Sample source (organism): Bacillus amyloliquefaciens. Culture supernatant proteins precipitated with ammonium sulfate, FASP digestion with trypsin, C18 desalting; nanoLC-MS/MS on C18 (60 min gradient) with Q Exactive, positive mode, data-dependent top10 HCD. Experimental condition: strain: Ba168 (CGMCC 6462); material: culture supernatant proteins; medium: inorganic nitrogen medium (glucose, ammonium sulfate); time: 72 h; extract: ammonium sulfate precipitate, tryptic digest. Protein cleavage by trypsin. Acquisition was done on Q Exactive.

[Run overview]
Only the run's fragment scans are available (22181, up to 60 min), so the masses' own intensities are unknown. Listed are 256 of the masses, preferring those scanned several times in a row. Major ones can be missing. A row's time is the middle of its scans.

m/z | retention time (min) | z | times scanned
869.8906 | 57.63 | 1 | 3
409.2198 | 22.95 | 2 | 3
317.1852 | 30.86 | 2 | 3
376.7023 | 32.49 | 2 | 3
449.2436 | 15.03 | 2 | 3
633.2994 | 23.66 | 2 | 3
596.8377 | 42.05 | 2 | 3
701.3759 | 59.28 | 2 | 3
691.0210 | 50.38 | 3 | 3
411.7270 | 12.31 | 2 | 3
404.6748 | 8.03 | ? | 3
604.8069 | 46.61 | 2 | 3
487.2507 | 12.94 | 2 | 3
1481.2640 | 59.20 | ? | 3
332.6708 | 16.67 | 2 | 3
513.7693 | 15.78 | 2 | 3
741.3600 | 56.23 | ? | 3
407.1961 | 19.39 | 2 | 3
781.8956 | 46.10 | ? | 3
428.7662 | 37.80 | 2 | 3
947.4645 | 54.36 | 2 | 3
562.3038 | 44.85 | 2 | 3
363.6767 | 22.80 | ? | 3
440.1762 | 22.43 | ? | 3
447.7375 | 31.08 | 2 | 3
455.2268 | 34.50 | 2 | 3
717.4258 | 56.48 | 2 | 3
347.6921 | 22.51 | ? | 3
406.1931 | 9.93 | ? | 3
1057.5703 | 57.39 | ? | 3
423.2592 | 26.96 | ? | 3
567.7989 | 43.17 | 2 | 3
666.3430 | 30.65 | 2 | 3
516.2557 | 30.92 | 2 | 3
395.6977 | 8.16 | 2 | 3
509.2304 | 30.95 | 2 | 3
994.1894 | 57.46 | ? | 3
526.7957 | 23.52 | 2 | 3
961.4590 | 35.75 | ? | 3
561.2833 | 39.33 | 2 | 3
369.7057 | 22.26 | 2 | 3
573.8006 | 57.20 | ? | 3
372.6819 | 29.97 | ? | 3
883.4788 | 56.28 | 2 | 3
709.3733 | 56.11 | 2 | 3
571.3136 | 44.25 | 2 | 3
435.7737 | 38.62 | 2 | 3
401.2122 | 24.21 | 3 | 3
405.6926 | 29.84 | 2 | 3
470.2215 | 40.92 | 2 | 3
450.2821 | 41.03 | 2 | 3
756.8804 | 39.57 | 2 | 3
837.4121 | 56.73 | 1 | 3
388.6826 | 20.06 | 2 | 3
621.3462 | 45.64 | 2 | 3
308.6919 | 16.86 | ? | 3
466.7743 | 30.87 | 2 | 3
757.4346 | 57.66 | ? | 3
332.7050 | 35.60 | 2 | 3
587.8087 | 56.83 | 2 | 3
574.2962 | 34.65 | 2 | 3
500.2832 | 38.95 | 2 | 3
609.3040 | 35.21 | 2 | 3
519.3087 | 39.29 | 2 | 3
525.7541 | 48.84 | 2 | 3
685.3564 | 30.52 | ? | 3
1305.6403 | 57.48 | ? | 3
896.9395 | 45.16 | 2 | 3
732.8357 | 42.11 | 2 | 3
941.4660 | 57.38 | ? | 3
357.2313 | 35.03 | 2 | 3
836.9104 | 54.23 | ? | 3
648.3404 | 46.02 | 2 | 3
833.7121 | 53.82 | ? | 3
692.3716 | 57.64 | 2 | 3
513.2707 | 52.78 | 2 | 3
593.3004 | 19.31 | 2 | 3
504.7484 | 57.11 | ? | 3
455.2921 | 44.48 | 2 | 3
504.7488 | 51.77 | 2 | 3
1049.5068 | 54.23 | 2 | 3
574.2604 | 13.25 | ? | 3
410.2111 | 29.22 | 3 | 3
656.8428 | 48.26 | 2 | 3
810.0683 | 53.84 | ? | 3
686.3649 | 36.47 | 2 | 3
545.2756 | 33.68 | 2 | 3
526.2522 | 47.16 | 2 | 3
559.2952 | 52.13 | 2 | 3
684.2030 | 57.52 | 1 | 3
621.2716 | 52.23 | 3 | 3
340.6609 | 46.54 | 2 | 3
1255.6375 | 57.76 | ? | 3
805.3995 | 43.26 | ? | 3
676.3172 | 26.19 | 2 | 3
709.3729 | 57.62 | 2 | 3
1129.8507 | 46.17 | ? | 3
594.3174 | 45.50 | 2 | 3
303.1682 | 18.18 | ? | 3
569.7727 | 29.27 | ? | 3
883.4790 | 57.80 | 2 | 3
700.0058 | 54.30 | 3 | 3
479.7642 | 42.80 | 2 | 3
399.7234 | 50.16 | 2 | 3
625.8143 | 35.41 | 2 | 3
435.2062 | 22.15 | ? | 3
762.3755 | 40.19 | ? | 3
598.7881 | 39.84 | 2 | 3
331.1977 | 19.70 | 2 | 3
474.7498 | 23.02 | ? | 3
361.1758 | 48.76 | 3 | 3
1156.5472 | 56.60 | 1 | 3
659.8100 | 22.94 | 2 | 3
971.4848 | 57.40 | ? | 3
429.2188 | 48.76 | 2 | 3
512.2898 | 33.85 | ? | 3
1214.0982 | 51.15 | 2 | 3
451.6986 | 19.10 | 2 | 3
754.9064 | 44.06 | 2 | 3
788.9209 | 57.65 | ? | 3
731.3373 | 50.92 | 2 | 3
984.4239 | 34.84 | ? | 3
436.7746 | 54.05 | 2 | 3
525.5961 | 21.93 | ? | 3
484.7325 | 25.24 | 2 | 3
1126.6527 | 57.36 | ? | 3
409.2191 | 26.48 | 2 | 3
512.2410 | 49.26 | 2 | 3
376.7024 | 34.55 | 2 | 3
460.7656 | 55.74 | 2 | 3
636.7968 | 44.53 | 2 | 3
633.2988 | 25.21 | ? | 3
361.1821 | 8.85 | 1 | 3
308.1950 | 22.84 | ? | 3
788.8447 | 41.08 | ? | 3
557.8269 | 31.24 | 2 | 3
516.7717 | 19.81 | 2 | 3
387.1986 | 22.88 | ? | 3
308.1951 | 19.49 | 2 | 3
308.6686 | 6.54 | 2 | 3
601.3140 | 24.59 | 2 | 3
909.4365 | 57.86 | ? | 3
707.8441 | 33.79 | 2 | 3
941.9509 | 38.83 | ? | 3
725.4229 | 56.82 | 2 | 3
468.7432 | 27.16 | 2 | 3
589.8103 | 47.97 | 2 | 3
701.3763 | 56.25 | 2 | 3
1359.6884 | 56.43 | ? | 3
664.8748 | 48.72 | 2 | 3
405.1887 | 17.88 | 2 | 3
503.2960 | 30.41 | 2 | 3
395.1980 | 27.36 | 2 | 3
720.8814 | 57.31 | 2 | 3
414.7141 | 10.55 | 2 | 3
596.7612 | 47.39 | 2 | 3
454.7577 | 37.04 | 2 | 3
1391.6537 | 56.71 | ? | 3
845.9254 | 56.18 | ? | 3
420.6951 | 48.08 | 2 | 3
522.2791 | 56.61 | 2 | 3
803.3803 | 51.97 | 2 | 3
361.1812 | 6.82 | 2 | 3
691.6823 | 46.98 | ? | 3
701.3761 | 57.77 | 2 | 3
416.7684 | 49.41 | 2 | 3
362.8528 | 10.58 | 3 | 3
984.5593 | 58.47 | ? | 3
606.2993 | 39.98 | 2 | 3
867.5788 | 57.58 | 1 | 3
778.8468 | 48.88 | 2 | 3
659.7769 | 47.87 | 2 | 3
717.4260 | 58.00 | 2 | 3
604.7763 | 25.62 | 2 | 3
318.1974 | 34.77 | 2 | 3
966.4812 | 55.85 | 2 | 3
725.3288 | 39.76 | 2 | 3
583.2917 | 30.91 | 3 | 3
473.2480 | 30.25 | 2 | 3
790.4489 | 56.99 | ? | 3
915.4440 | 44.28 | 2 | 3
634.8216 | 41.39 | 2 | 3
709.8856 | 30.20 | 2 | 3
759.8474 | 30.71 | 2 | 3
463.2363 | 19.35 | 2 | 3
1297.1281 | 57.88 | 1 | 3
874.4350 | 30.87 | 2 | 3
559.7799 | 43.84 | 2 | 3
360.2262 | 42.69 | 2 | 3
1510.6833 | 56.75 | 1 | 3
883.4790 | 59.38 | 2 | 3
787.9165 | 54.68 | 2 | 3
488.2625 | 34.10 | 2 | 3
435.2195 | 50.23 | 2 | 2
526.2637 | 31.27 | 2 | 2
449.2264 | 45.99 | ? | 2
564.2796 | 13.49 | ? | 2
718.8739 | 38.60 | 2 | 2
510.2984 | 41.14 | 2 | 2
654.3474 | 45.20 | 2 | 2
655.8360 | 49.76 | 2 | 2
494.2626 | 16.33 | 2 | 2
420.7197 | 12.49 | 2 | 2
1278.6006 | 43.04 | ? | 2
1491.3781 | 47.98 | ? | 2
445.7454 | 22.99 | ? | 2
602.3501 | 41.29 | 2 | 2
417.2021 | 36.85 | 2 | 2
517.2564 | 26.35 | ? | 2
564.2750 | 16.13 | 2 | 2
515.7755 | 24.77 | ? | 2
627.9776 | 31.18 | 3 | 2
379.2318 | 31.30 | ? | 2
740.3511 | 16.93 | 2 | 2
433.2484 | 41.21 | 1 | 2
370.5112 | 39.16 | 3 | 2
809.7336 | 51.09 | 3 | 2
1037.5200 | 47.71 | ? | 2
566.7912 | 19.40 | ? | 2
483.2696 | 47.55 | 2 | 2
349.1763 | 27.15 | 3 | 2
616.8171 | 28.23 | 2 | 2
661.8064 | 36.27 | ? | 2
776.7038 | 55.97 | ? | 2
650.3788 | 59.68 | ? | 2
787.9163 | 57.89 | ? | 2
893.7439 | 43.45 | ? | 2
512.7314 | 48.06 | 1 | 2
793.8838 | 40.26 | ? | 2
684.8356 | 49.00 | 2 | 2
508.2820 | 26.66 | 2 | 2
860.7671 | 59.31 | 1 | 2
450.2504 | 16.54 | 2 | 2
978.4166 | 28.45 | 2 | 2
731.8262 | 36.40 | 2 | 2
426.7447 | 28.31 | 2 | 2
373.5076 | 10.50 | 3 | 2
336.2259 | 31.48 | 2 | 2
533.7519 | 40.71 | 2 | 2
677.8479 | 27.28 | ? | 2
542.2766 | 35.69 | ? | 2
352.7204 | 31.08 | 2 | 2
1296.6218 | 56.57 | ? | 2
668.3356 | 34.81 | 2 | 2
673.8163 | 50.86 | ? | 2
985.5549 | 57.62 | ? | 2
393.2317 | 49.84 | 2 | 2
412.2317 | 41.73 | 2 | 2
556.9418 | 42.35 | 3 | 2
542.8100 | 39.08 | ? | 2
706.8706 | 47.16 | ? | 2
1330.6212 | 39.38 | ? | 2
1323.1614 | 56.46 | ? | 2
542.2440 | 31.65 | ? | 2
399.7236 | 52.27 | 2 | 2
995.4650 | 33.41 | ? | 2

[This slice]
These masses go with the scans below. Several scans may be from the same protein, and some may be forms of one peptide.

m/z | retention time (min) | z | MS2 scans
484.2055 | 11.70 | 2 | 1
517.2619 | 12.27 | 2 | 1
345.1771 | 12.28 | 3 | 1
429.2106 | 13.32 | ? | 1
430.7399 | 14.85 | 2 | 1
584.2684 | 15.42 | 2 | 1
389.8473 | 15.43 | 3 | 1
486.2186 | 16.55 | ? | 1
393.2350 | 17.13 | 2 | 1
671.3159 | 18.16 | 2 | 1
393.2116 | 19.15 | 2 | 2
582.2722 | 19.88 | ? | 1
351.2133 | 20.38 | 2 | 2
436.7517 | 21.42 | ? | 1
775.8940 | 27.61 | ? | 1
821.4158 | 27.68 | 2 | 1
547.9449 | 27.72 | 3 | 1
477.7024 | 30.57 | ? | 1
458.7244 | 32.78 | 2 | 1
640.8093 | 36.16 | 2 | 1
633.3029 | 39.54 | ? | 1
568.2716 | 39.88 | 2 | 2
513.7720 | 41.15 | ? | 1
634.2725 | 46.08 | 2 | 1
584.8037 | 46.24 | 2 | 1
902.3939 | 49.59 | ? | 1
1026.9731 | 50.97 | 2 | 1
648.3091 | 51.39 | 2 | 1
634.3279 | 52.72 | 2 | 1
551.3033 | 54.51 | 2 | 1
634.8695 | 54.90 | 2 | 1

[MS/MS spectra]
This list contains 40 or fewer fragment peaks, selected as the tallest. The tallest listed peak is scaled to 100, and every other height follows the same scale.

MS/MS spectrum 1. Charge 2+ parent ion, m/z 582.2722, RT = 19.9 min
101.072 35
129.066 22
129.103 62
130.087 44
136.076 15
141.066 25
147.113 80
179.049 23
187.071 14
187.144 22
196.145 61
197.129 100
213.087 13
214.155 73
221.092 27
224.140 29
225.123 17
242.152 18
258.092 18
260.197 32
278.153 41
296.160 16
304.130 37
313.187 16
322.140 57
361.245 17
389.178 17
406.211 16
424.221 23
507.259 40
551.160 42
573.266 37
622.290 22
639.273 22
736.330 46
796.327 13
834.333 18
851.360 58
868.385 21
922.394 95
Candidate: QLADNDTQMK
Assignment confidence: 99%
Source protein: C-terminal processing peptidase (PV946_00465, A0AAP3YAR0)
Peak identities: 101.072 (a1); 129.103 (y1-H2O); 130.087 (y1-NH3); 147.113 (y1); 187.071 (internal AD); 214.155 (a2); 224.140 (b2-H2O); 225.123 (b2-NH3); 242.152 (b2); 278.153 (y2); 296.160 (b3-NH3); 313.187 (b3); 406.211 (y3); 507.259 (y4); 573.266 (parent-H2O++); 622.290 (y5); 639.273 (b6-H2O); 736.330 (y6); 834.333 (y7-NH3); 851.360 (y7); 868.385 (b8-H2O); 922.394 (y8)

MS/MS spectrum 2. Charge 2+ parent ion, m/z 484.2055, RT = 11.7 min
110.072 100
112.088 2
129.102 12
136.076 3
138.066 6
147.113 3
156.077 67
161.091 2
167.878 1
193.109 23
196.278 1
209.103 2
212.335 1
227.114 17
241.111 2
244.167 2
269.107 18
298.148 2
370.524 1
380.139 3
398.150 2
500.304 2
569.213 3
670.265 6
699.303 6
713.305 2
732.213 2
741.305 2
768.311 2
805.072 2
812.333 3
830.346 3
Candidate: HMEGNTAAH
Assignment confidence: 99%
Source protein: YjbQ family protein (BKP66_10210, A0AAP7TBZ9)
Peak identities: 110.072 (immonium H); 138.066 (y1-H2O); 156.077 (y1); 209.103 (y2-H2O); 227.114 (y2); 241.111 (a2); 269.107 (b2); 298.148 (y3); 380.139 (b3-H2O); 398.150 (b3); 569.213 (b5); 670.265 (b6); 699.303 (y7); 713.305 (a7); 741.305 (b7); 812.333 (b8); 830.346 (y8)

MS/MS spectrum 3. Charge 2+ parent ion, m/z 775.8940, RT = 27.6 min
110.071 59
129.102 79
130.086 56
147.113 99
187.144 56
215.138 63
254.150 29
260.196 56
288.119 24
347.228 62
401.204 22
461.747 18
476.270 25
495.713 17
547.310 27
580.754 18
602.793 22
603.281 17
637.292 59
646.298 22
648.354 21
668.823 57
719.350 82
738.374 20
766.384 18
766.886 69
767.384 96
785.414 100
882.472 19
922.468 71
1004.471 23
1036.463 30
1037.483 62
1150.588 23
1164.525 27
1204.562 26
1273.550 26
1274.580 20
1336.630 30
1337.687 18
Candidate: LTGELDHHTAESLK
Assignment confidence: 99%
Source protein: Anti-sigma F factor antagonist (spoIIAA, Q50J83)
Peak identities: 110.071 (immonium H); 129.102 (y1-H2O); 130.086 (y1-NH3); 147.113 (y1); 187.144 (a2); 215.138 (b2); 254.150 (b3-H2O); 260.196 (y2); 288.119 (internal TGE); 347.228 (y3); 401.204 (b4); 461.747 (y8++); 476.270 (y4); 547.310 (y5); 602.793 (b11++); 637.292 (b12-H2O++); 646.298 (b12++); 648.354 (y6); 668.823 (y12++); 719.350 (y13++); 738.374 (a7); 766.384 (b7); 766.886 (parent-H2O++); 767.384 (parent-NH3++); 785.414 (y7); 922.468 (y8); 1004.471 (b9); 1037.483 (y9); 1150.588 (y10); 1204.562 (b11); 1336.630 (y12)

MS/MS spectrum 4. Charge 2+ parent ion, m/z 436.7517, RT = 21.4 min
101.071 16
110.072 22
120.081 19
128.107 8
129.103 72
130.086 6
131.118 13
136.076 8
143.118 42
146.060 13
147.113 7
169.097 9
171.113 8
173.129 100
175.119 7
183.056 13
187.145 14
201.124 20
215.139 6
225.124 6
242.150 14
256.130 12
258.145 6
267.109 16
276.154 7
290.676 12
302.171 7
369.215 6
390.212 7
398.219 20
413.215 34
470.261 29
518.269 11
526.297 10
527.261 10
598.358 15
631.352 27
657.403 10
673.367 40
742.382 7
Candidate: LQIQTNR
Assignment confidence: 90%
Source protein: YjbQ family protein (BKP66_10210, A0AAP7TBZ9)
Peak identities: 101.071 (immonium Q); 175.119 (y1); 225.124 (b2-NH3); 242.150 (b2); 390.212 (y3); 518.269 (y4); 631.352 (y5); 742.382 (y6-NH3)

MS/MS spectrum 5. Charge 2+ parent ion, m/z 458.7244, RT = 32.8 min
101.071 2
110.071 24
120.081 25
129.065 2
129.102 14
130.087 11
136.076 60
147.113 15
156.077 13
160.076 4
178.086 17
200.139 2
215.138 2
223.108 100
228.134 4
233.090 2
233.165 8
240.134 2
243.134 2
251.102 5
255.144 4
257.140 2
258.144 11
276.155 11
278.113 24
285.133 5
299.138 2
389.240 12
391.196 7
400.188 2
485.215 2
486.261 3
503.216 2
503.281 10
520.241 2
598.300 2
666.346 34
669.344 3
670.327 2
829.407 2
Candidate: SYYNLEK
Assignment confidence: 99%
Source protein: Ribosomal silencing factor RsfS (rsfS, A0AAP3YCX3)
Peak identities: 129.102 (y1-H2O); 130.087 (y1-NH3); 136.076 (immonium Y); 147.113 (y1); 200.139 (internal NL-CO); 215.138 (internal LE-CO); 223.108 (a2); 228.134 (internal NL); 233.090 (b2-H2O); 243.134 (internal LE); 251.102 (b2); 258.144 (y2-H2O); 276.155 (y2); 278.113 (internal YN); 389.240 (y3); 391.196 (internal YNL); 503.281 (y4); 520.241 (internal YNLE); 666.346 (y5); 829.407 (y6)

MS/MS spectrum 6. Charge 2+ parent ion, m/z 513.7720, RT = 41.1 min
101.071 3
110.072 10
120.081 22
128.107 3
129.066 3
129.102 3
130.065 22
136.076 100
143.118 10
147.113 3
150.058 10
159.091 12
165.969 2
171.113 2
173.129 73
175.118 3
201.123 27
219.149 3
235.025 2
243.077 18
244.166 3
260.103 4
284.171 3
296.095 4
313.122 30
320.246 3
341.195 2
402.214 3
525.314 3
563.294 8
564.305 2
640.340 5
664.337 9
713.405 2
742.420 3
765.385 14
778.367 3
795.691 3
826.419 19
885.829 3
Candidate: TVWDIAGHK
Assignment confidence: 99%
Source protein: Glycerol dehydrogenase (BKP66_15440, A0AAP7N624)
Peak identities: 110.072 (immonium H); 129.102 (y1-H2O); 147.113 (y1); 159.091 (immonium W); 173.129 (a2); 201.123 (b2); 284.171 (y2); 341.195 (y3); 525.314 (y5); 640.340 (y6); 826.419 (y7)

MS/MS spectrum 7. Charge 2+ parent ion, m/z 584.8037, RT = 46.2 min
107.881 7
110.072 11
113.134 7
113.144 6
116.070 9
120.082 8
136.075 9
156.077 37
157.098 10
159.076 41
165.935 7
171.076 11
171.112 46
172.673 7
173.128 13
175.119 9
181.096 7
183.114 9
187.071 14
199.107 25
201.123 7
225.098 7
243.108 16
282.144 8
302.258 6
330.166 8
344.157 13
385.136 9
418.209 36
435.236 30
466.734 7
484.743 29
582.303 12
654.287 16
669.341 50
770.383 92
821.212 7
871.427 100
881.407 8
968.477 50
Candidate: ISPTTSFPYR
Assignment confidence: 99%
Source protein: Serine protease (PV946_19880, A0AAP3YHR9)
Peak identities: 120.082 (immonium F); 136.075 (immonium Y); 171.112 (internal PT-CO); 173.128 (a2); 175.119 (y1); 181.096 (internal PT-H2O); 183.114 (b2-H2O); 199.107 (internal PT); 201.123 (b2); 418.209 (y3-NH3); 435.236 (y3); 484.743 (y8++); 582.303 (y4); 669.341 (y5); 770.383 (y6); 871.427 (y7); 968.477 (y8)

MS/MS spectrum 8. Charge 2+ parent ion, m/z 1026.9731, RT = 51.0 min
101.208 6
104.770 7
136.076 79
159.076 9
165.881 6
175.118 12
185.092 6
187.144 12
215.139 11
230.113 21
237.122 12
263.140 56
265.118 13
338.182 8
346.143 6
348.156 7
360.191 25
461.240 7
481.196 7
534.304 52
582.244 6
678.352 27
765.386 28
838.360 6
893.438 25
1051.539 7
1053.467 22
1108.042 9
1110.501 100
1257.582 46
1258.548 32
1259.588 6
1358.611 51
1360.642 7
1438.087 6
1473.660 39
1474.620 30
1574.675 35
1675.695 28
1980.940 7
Candidate: LTYTTDTFGC[Carbamidomethyl]QSGSPVYR
Assignment confidence: 99%
Source protein: Serine protease (PV946_19880, A0AAP3YHR9)
Peak identities: 136.076 (immonium Y); 175.118 (y1); 185.092 (internal SP); 187.144 (a2); 215.139 (b2); 237.122 (internal TY-CO); 263.140 (internal VY); 265.118 (internal TY); 338.182 (y2); 360.191 (b3-H2O); 461.240 (b4-H2O); 534.304 (y4); 678.352 (y6); 765.386 (y7); 838.360 (y15++); 893.438 (y8); 1053.467 (y9); 1110.501 (y10); 1257.582 (y11); 1358.611 (y12); 1473.660 (y13); 1574.675 (y14)

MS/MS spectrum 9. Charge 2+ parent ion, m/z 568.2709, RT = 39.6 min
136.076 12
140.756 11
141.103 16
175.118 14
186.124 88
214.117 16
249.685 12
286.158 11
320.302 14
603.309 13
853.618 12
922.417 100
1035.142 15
Candidate: NVGFDEVAER
Assignment confidence: 90%
Source protein: Lrp/AsnC family transcriptional regulator (PV946_18450, A0A9Q3LMA0)
Peak identities: 175.118 (y1); 186.124 (a2); 214.117 (b2); 603.309 (y5); 922.417 (y8)

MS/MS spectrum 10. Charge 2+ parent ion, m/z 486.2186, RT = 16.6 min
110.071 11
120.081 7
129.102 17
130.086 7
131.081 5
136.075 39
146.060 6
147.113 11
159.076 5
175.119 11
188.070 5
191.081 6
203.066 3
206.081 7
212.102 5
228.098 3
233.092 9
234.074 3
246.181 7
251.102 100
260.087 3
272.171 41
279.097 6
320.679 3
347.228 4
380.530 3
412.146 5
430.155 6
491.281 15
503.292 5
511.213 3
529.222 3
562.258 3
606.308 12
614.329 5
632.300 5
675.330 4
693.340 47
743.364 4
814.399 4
Candidate: DYSDGSTVK
Assignment confidence: 99%
Source protein: C-terminal processing peptidase (PV946_00465, A0AAP3YAR0)
Peak identities: 129.102 (y1-H2O); 130.086 (y1-NH3); 136.075 (immonium Y); 147.113 (y1); 203.066 (internal SD); 246.181 (y2); 251.102 (a2); 260.087 (internal SDG); 279.097 (b2); 347.228 (y3); 491.281 (y5); 606.308 (y6); 675.330 (y7-H2O); 693.340 (y7)

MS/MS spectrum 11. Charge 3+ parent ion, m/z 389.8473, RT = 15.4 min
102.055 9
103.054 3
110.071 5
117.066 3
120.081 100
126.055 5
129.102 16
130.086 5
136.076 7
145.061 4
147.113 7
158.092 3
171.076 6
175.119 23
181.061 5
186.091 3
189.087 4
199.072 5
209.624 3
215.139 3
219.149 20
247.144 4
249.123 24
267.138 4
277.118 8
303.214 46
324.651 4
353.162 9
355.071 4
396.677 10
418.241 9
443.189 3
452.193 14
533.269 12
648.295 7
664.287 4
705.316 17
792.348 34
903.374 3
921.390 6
Candidate: VFESGDDDKR
Assignment confidence: 99%
Source protein: Lrp/AsnC family transcriptional regulator (PV946_18450, A0A9Q3LMA0)
Peak identities: 102.055 (immonium E); 117.066 (internal SG-CO); 120.081 (immonium F); 145.061 (internal SG); 158.092 (y1-NH3); 175.119 (y1); 209.624 (y3++); 219.149 (a2); 247.144 (b2); 249.123 (internal FE-CO); 267.138 (y4++); 277.118 (internal FE); 303.214 (y2); 324.651 (y5++); 353.162 (y6++); 396.677 (y7++); 418.241 (y3); 452.193 (y8-H2O++); 533.269 (y4); 648.295 (y5); 705.316 (y6); 792.348 (y7); 903.374 (y8-H2O); 921.390 (y8)

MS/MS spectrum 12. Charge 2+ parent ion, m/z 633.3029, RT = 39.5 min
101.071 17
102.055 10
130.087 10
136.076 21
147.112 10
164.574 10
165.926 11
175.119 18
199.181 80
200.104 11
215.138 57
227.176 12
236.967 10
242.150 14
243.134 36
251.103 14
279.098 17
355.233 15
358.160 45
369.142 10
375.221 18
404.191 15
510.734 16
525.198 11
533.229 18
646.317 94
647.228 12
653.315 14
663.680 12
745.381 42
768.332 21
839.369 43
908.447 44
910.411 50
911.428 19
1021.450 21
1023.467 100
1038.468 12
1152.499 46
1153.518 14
Candidate: IEDYVIENDR
Assignment confidence: 99%
Source protein: 2,3,4,5-tetrahydropyridine-2,6-dicarboxylate N-acetyltransferase (dapD, A0AAP3YF42)
Peak identities: 102.055 (immonium E); 136.076 (immonium Y); 175.119 (y1); 215.138 (a2); 243.134 (b2); 251.103 (internal DY-CO); 279.098 (internal DY); 358.160 (b3); 404.191 (y3); 533.229 (y4); 646.317 (y5); 745.381 (y6); 908.447 (y7); 1023.467 (y8); 1152.499 (y9)

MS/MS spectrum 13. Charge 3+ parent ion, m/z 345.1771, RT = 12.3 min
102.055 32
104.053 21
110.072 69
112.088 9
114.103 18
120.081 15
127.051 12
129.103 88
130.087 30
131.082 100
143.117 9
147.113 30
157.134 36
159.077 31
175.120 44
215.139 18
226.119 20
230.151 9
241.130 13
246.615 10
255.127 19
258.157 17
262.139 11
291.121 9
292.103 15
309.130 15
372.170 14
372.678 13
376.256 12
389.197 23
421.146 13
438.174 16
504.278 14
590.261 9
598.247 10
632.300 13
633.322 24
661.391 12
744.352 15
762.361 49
Candidate: SAIEENKDK
Assignment confidence: 99%
Source protein: 2,3,4,5-tetrahydropyridine-2,6-dicarboxylate N-acetyltransferase (dapD, A0AAP3YF42)
Peak identities: 102.055 (immonium E); 129.103 (y1-H2O); 130.087 (y1-NH3); 131.082 (a2); 147.113 (y1); 159.077 (b2); 262.139 (y2); 372.678 (y6-H2O++); 504.278 (y4); 633.322 (y5); 744.352 (y6-H2O); 762.361 (y6)

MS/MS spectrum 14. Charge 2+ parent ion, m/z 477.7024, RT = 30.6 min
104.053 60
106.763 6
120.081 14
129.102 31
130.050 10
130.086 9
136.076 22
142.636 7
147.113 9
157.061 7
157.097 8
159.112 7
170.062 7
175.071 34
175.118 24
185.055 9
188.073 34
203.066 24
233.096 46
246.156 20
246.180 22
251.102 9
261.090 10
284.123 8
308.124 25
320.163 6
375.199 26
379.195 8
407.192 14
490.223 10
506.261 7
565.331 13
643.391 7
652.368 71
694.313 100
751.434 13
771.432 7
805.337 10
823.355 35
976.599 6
Candidate: MEGFDEAR
Assignment confidence: 99%
Source protein: Ribosomal silencing factor RsfS (rsfS, A0AAP3YCX3)
Peak identities: 104.053 (immonium M); 120.081 (immonium F); 175.118 (y1); 233.096 (a2); 246.156 (y2); 261.090 (b2); 375.199 (y3); 490.223 (y4); 694.313 (y6); 805.337 (y7-H2O); 823.355 (y7)

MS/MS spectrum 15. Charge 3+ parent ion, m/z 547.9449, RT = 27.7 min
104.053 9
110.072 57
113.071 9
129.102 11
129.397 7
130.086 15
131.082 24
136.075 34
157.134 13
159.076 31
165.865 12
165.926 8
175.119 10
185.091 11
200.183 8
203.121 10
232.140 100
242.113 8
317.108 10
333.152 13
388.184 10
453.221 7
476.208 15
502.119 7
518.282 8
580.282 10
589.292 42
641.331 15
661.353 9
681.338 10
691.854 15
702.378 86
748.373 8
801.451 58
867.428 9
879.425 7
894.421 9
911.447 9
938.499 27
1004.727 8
Candidate: ASTTGASQHVIIEDGR
Assignment confidence: 99%
Source protein: YjbQ family protein (BKP66_10210, A0AAP7TBZ9)
Peak identities: 110.072 (immonium H); 131.082 (a2); 159.076 (b2); 175.119 (y1); 232.140 (y2); 242.113 (b3-H2O); 476.208 (y4); 589.292 (y5); 641.331 (y12++); 691.854 (y13++); 702.378 (y6); 801.451 (y7); 938.499 (y8)

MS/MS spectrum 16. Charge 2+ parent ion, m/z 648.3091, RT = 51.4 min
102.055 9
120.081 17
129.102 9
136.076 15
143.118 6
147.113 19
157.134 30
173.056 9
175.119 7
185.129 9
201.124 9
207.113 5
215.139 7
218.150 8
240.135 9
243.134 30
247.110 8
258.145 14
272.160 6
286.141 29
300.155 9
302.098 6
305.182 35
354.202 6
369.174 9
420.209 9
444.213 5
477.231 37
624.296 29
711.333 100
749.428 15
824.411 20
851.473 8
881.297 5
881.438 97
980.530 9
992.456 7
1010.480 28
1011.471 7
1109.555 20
Candidate: GDLEGISFGDSAK
Assignment confidence: 99%
Source protein: 2,3,4,5-tetrahydropyridine-2,6-dicarboxylate N-acetyltransferase (dapD, A0AAP3YF42)
Peak identities: 102.055 (immonium E); 120.081 (immonium F); 129.102 (y1-H2O); 147.113 (y1); 173.056 (b2); 201.124 (y2-NH3); 215.139 (internal LE-CO); 218.150 (y2); 243.134 (internal LE); 258.145 (a3); 286.141 (b3); 300.155 (internal LEG); 305.182 (y3); 420.209 (y4); 477.231 (y5); 624.296 (y6); 711.333 (y7); 824.411 (y8); 881.438 (y9); 1010.480 (y10)

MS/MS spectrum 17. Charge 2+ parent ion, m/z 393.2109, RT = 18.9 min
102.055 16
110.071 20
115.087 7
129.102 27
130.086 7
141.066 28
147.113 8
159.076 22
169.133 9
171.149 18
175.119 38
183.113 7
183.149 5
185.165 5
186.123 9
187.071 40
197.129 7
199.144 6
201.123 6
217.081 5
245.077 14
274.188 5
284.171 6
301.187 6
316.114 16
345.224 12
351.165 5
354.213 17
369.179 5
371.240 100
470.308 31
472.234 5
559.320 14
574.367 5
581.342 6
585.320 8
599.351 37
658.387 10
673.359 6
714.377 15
Candidate: ADEVPVR
Assignment confidence: 99%
Source protein: DNA-directed RNA polymerase subunit epsilon (rpoY, A0AAP7TCH2)
Peak identities: 102.055 (immonium E); 159.076 (a2); 169.133 (internal VP-CO); 175.119 (y1); 187.071 (b2); 197.129 (internal VP); 217.081 (internal DE-CO); 245.077 (internal DE); 274.188 (y2); 316.114 (b3); 354.213 (y3-NH3); 371.240 (y3); 470.308 (y4); 581.342 (y5-H2O); 599.351 (y5); 714.377 (y6)

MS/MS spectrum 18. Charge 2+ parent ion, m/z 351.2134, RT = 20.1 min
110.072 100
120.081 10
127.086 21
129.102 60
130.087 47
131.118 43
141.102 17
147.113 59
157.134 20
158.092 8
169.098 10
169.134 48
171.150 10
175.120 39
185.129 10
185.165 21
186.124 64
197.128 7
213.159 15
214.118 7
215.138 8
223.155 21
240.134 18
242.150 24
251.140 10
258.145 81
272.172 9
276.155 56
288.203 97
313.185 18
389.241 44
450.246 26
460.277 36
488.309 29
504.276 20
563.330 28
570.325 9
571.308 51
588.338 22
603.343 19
Candidate: IAGIAEK
Assignment confidence: 75%
Source protein: Glycerol dehydrogenase (BKP66_15440, A0AAP7N624), if the peptide is right
Peak identities: 129.102 (y1-H2O); 130.087 (y1-NH3); 147.113 (y1); 157.134 (a2); 185.129 (b2); 242.150 (b3); 258.145 (y2-H2O); 276.155 (y2); 313.185 (internal AGIA); 460.277 (y4); 570.325 (y6-H2O); 571.308 (y6-NH3); 588.338 (y6)

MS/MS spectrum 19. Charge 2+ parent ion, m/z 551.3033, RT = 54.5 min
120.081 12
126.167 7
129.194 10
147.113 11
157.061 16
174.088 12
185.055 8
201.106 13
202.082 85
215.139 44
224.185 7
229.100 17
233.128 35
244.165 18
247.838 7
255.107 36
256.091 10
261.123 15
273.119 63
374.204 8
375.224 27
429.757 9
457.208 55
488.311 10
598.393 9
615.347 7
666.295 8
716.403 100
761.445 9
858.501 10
Candidate: NSAIPMLDLK
Assignment confidence: 99%
Source protein: 2,3,4,5-tetrahydropyridine-2,6-dicarboxylate N-acetyltransferase (dapD, A0AAP3YF42)
Peak identities: 147.113 (y1); 174.088 (a2); 185.055 (b2-NH3); 201.106 (internal PM-CO); 202.082 (b2); 229.100 (internal PM); 255.107 (b3-H2O); 256.091 (b3-NH3); 273.119 (b3); 375.224 (y3); 457.208 (internal PMLD); 488.311 (y4); 716.403 (y6)

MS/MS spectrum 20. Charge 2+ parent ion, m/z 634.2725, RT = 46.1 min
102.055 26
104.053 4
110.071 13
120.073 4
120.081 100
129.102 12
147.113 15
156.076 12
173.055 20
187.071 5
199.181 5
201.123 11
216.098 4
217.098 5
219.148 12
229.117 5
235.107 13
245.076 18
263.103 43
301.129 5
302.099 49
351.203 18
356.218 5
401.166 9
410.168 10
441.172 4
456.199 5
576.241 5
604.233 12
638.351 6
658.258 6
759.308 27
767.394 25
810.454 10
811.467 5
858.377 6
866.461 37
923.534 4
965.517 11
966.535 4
Candidate: FDFVTSDHYH
Assignment confidence: 99%
Source protein: Transcriptional repressor (BKP66_18720, A0AAP7N599)
Peak identities: 110.071 (immonium H); 120.081 (immonium F); 156.076 (y1); 235.107 (a2); 263.103 (b2); 301.129 (y2-H2O); 410.168 (b3); 441.172 (internal TSDH); 456.199 (y3); 658.258 (y5); 759.308 (y6); 858.377 (y7)

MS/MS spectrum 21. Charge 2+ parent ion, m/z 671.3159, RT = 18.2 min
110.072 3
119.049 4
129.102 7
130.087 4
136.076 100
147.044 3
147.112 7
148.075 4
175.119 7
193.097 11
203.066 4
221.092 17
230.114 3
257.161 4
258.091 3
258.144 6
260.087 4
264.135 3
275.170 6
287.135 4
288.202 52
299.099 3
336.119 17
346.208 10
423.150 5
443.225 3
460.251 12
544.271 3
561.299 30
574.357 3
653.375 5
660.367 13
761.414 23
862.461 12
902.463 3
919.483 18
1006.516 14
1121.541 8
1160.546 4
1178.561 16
Candidate: YGDSGTTVTNAQK
Assignment confidence: 99%
Source protein: C-terminal processing peptidase (PV946_00465, A0AAP3YAR0)
Peak identities: 129.102 (y1-H2O); 130.087 (y1-NH3); 136.076 (immonium Y); 147.112 (y1); 193.097 (a2); 203.066 (internal DS); 221.092 (b2); 257.161 (y2-H2O); 258.144 (y2-NH3); 260.087 (internal GDS); 275.170 (y2); 287.135 (internal TNA); 336.119 (b3); 346.208 (y3); 423.150 (b4); 443.225 (y4-NH3); 460.251 (y4); 544.271 (y5-NH3); 561.299 (y5); 660.367 (y6); 761.414 (y7); 862.461 (y8); 902.463 (y9-NH3); 919.483 (y9); 1006.516 (y10); 1121.541 (y11); 1160.546 (y12-H2O); 1178.561 (y12)

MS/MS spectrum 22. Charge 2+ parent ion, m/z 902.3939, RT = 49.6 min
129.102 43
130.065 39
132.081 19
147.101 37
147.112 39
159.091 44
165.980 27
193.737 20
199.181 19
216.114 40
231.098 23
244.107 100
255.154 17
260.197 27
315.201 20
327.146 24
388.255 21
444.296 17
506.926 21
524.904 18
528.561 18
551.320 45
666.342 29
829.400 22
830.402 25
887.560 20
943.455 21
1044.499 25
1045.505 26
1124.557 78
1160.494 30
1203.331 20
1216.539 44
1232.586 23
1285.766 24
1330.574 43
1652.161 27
Candidate: GWTENGDTNYDYGAIK
Assignment confidence: 99%
Source protein: Serine protease (PV946_19880, A0AAP3YHR9)
Peak identities: 129.102 (y1-H2O); 147.112 (y1); 159.091 (immonium W); 216.114 (a2); 231.098 (internal TE); 244.107 (b2); 260.197 (y2); 327.146 (b3-H2O); 388.255 (y4); 551.320 (y5); 666.342 (y6); 829.400 (y7); 943.455 (y8); 1044.499 (y9); 1045.505 (y9 M+1); 1216.539 (y11); 1330.574 (y12)

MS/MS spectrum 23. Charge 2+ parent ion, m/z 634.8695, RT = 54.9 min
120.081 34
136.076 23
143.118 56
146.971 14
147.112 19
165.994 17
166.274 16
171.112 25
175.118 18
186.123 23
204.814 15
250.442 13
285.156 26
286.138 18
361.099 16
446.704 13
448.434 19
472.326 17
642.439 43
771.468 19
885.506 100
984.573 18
Candidate: GLNVNEAVALIR
Assignment confidence: 99%
Source protein: C-terminal processing peptidase (PV946_00465, A0AAP3YAR0)
Peak identities: 143.118 (a2); 171.112 (b2); 175.118 (y1); 285.156 (b3); 472.326 (y4); 642.439 (y6); 771.468 (y7); 885.506 (y8); 984.573 (y9)

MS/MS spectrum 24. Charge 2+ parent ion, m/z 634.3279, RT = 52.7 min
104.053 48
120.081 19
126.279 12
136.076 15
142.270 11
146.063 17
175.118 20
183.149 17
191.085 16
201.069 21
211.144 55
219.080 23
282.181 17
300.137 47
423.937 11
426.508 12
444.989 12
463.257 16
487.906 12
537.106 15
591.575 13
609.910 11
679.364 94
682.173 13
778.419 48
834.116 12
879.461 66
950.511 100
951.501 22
Candidate: MSVATVYNNLR
Assignment confidence: 99%
Source protein: Transcriptional repressor (BKP66_18720, A0AAP7N599)
Peak identities: 104.053 (immonium M); 136.076 (immonium Y); 175.118 (y1); 191.085 (a2); 201.069 (b2-H2O); 219.080 (b2); 300.137 (b3-H2O); 679.364 (y5); 778.419 (y6); 879.461 (y7); 950.511 (y8)

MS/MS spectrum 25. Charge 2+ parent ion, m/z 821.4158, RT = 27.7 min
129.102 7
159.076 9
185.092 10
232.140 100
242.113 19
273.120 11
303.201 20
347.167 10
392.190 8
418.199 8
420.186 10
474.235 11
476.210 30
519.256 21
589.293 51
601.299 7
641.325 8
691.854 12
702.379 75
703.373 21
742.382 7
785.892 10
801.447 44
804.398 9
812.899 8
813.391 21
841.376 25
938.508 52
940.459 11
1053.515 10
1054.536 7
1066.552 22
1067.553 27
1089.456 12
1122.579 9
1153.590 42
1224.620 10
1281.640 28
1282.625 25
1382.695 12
The same neutral mass as scan 15, at another charge and at about the same time. The peaks in common include that scan's y2, y4, y5, y6, y7, y8, y12++ and y13++.
Candidate: ASTTGASQHVIIEDGR
Assignment confidence: 99%
Source protein: YjbQ family protein (BKP66_10210, A0AAP7TBZ9)
Peak identities: 159.076 (b2); 232.140 (y2); 242.113 (b3-H2O); 347.167 (y3); 418.199 (b5); 476.210 (y4); 589.293 (y5); 641.325 (y12++); 691.854 (y13++); 702.379 (y6); 742.382 (y14++); 785.892 (y15++); 801.447 (y7); 812.899 (parent-NH3++); 841.376 (b9); 938.508 (y8); 940.459 (b10); 1053.515 (b11); 1066.552 (y9); 1067.553 (y9 M+1); 1153.590 (y10); 1224.620 (y11); 1281.640 (y12); 1382.695 (y13)

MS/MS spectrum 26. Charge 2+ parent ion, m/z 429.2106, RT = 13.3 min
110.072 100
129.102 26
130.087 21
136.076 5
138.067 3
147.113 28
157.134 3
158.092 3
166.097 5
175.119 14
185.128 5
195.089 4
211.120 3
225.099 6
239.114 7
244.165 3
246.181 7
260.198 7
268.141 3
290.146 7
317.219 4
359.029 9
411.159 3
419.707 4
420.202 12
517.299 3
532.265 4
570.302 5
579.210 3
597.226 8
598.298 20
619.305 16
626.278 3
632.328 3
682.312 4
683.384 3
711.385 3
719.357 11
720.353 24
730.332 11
Candidate: HTSIEDR
Assignment confidence: 95%
Source protein: Nuclease SbcCD subunit D (sbcD, A0AAP7NC46)
Peak identities: 110.072 (immonium H); 158.092 (y1-NH3); 175.119 (y1); 211.120 (a2); 239.114 (b2); 290.146 (y2); 420.202 (parent-H2O++); 619.305 (y5); 720.353 (y6)
Likely co-fragmented peptide: HSDAEGLK, charge 2, m/z 428.71; its peaks: 147.113 (y1); 225.099 (b2); 260.198 (y2); 317.219 (y3); 411.159 (b4); 517.299 (y5); 597.226 (b6); 632.328 (y6); 719.357 (y7)

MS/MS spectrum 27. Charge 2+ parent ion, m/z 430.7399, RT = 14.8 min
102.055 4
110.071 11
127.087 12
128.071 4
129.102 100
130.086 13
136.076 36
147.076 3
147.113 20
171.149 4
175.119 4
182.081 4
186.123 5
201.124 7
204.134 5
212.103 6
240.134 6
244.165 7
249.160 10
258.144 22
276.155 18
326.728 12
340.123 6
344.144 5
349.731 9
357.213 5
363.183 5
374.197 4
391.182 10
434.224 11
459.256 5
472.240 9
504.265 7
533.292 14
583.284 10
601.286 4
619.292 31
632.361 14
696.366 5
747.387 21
Candidate: IKDIDEK
Assignment confidence: 99%
Source protein: 2,3,4,5-tetrahydropyridine-2,6-dicarboxylate N-acetyltransferase (dapD, A0AAP3YF42)
Peak identities: 102.055 (immonium E); 129.102 (y1-H2O); 130.086 (y1-NH3); 147.113 (y1); 258.144 (y2-H2O); 276.155 (y2); 344.144 (internal DID); 357.213 (b3); 374.197 (y6++); 391.182 (y3); 472.240 (internal KDID); 504.265 (y4); 601.286 (y5-H2O); 619.292 (y5); 747.387 (y6)

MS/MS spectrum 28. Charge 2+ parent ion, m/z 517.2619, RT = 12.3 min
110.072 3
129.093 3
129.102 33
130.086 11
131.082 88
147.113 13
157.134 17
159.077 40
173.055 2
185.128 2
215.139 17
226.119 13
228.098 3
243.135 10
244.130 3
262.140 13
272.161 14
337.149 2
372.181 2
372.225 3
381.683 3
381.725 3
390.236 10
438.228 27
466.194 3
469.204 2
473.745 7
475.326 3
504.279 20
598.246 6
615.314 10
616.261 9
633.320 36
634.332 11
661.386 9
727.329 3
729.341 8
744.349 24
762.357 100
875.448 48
Same neutral mass as scan 13, at another charge and at about the same time. Shared peaks include scan 13's b2, y1, y2, y4, y5 and y6.
Candidate: SAIEENKDK
Assignment confidence: 99%
Source protein: 2,3,4,5-tetrahydropyridine-2,6-dicarboxylate N-acetyltransferase (dapD, A0AAP3YF42)
Peak identities: 129.102 (y1-H2O); 130.086 (y1-NH3); 131.082 (a2); 147.113 (y1); 157.134 (internal AI-CO); 159.077 (b2); 185.128 (internal AI); 215.139 (internal IE-CO); 243.135 (internal IE); 244.130 (y2-H2O); 262.140 (y2); 272.161 (b3); 372.225 (y3-H2O); 381.683 (y6++); 390.236 (y3); 438.228 (y7++); 473.745 (y8++); 504.279 (y4); 615.314 (y5-H2O); 633.320 (y5); 744.349 (y6-H2O); 762.357 (y6); 875.448 (y7)

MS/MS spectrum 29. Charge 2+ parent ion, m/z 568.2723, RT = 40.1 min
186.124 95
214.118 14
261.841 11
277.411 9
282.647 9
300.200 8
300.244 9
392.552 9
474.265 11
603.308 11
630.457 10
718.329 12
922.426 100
The same precursor as scan 9. Recurring here: that scan's b2, y5 and y8.
Candidate: NVGFDEVAER
Assignment confidence: 90%
Source protein: Lrp/AsnC family transcriptional regulator (PV946_18450, A0A9Q3LMA0)
Peak identities: 186.124 (a2); 214.118 (b2); 474.265 (y4); 603.308 (y5); 718.329 (y6); 922.426 (y8)

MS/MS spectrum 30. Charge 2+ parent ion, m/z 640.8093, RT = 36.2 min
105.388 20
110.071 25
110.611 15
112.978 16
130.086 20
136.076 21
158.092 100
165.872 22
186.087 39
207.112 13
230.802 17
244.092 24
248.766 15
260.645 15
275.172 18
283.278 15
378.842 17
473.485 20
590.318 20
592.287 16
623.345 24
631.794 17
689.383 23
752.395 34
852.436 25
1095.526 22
Candidate: NADQYVSDIQK
Assignment confidence: 99%
Source protein: MarR family transcriptional regulator (PV946_17690, A0A9Q3LKT6)
Peak identities: 130.086 (y1-NH3); 136.076 (immonium Y); 158.092 (a2); 186.087 (b2); 244.092 (internal DQ); 275.172 (y2); 590.318 (y5); 631.794 (parent-H2O++); 689.383 (y6); 852.436 (y7); 1095.526 (y9)

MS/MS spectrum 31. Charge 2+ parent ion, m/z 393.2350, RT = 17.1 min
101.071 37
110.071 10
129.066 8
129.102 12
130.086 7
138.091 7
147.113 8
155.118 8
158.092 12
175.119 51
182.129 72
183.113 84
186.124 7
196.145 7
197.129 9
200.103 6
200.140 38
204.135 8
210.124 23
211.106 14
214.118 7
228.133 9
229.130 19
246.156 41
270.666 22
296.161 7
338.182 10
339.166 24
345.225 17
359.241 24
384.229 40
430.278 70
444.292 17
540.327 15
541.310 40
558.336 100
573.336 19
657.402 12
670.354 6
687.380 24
Candidate: QVQAIAR
Assignment confidence: 99%
Source protein: Ribosomal silencing factor RsfS (rsfS, A0AAP3YCX3)
Peak identities: 101.071 (a1); 158.092 (y1-NH3); 175.119 (y1); 200.103 (internal QA); 200.140 (a2); 210.124 (b2-H2O); 211.106 (b2-NH3); 228.133 (b2); 229.130 (y2-NH3); 246.156 (y2); 338.182 (b3-H2O); 339.166 (b3-NH3); 359.241 (y3); 384.229 (parent-H2O++); 430.278 (y4); 541.310 (y5-NH3); 558.336 (y5); 657.402 (y6)

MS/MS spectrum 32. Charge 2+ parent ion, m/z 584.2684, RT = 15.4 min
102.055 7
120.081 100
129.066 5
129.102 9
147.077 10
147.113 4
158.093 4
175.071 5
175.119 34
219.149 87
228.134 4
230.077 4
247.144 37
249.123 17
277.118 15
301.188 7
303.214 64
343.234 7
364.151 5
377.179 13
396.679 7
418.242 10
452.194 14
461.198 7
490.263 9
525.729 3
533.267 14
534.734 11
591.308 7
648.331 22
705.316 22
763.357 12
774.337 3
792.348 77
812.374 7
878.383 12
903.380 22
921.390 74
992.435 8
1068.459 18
Same neutral mass as scan 11, at another charge and at about the same time. The peaks in common include scan 11's y1, y2, y3, y4, y6, y7, y7++ and y8.
Candidate: VFESGDDDKR
Assignment confidence: 99%
Source protein: Lrp/AsnC family transcriptional regulator (PV946_18450, A0A9Q3LMA0)
Peak identities: 102.055 (immonium E); 120.081 (immonium F); 158.093 (y1-NH3); 175.119 (y1); 219.149 (a2); 247.144 (b2); 249.123 (internal FE-CO); 277.118 (internal FE); 303.214 (y2); 364.151 (internal FES); 396.679 (y7++); 418.242 (y3); 452.194 (y8-H2O++); 461.198 (y8++); 525.729 (y9-H2O++); 533.267 (y4); 534.734 (y9++); 705.316 (y6); 774.337 (y7-H2O); 792.348 (y7); 903.380 (y8-H2O); 921.390 (y8); 1068.459 (y9)

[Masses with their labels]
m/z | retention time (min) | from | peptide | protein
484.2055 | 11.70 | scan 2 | HMEGNTAAH | YjbQ family protein (A0AAP7TBZ9)
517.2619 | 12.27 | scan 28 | SAIEENKDK | dapD
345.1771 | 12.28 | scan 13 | SAIEENKDK | dapD
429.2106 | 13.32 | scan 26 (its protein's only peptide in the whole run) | HTSIEDR | sbcD (rests on one peptide)
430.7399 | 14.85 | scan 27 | IKDIDEK | dapD
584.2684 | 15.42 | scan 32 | VFESGDDDKR | Lrp/AsnC family transcriptional regulator (A0A9Q3LMA0)
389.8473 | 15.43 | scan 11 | VFESGDDDKR | Lrp/AsnC family transcriptional regulator (A0A9Q3LMA0)
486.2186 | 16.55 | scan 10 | DYSDGSTVK | C-terminal processing peptidase (A0AAP3YAR0)
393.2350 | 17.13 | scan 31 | QVQAIAR | rsfS
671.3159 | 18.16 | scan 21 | YGDSGTTVTNAQK | C-terminal processing peptidase (A0AAP3YAR0)
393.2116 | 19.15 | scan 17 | ADEVPVR | rpoY
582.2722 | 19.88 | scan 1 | QLADNDTQMK | C-terminal processing peptidase (A0AAP3YAR0)
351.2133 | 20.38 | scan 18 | IAGIAEK (uncertain) | Glycerol dehydrogenase (A0AAP7N624), if the peptide is right
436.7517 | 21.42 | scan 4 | LQIQTNR | YjbQ family protein (A0AAP7TBZ9)
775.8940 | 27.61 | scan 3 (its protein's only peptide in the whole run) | LTGELDHHTAESLK | spoIIAA (rests on one peptide)
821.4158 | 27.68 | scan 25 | ASTTGASQHVIIEDGR | YjbQ family protein (A0AAP7TBZ9)
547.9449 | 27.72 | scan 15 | ASTTGASQHVIIEDGR | YjbQ family protein (A0AAP7TBZ9)
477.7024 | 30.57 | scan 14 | MEGFDEAR | rsfS
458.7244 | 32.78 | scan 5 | SYYNLEK | rsfS
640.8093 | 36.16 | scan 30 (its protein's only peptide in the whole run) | NADQYVSDIQK | MarR family transcriptional regulator (A0A9Q3LKT6) (rests on one peptide)
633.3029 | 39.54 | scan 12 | IEDYVIENDR | dapD
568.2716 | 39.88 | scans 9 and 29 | NVGFDEVAER | Lrp/AsnC family transcriptional regulator (A0A9Q3LMA0)
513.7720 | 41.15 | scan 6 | TVWDIAGHK | Glycerol dehydrogenase (A0AAP7N624)
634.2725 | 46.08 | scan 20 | FDFVTSDHYH | Transcriptional repressor (A0AAP7N599)
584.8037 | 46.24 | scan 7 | ISPTTSFPYR | Serine protease (A0AAP3YHR9)
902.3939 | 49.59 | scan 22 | GWTENGDTNYDYGAIK | Serine protease (A0AAP3YHR9)
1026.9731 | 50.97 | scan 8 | LTYTTDTFGC[Carbamidomethyl]QSGSPVYR | Serine protease (A0AAP3YHR9)
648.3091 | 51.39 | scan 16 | GDLEGISFGDSAK | dapD
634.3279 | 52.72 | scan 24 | MSVATVYNNLR | Transcriptional repressor (A0AAP7N599)
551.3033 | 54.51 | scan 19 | NSAIPMLDLK | dapD
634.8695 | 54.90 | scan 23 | GLNVNEAVALIR | C-terminal processing peptidase (A0AAP3YAR0)

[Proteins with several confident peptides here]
- Scans 1, 10, 21 and 23: 4 peptides of C-terminal processing peptidase (PV946_00465, A0AAP3YAR0). These scans cover residues 149-160, 330-338, 382-394 and 447-456 of its 467 residues.
- Scans 2, 4, 15 and 25: 3 peptides of YjbQ family protein (BKP66_10210, A0AAP7TBZ9). These scans cover residues 5-11, 78-86 and 89-104 of its 140 residues.
- Scans 5, 14 and 31: 3 peptides of Ribosomal silencing factor RsfS (rsfS, A0AAP3YCX3). These scans cover residues 47-53, 69-76 and 96-102 of its 118 residues.
- Scans 7, 8 and 22: 3 peptides of Serine protease (PV946_19880, A0AAP3YHR9). These scans cover residues 94-103, 175-190 and 246-263 of its 303 residues.
- Scans 9, 11, 29 and 32: 2 peptides of Lrp/AsnC family transcriptional regulator (PV946_18450, A0A9Q3LMA0). These scans cover residues 80-89 and 152-161 of its 166 residues.
- Scans 12, 13, 16, 19, 27 and 28: 5 peptides of 2,3,4,5-tetrahydropyridine-2,6-dicarboxylate N-acetyltransferase (dapD, A0AAP3YF42). These scans cover residues 28-40, 59-77, 79-88 and 216-222 of its 236 residues.
- Scans 20 and 24: 2 peptides of Transcriptional repressor (BKP66_18720, A0AAP7N599). These scans cover residues 54-64 and 84-93 of its 145 residues.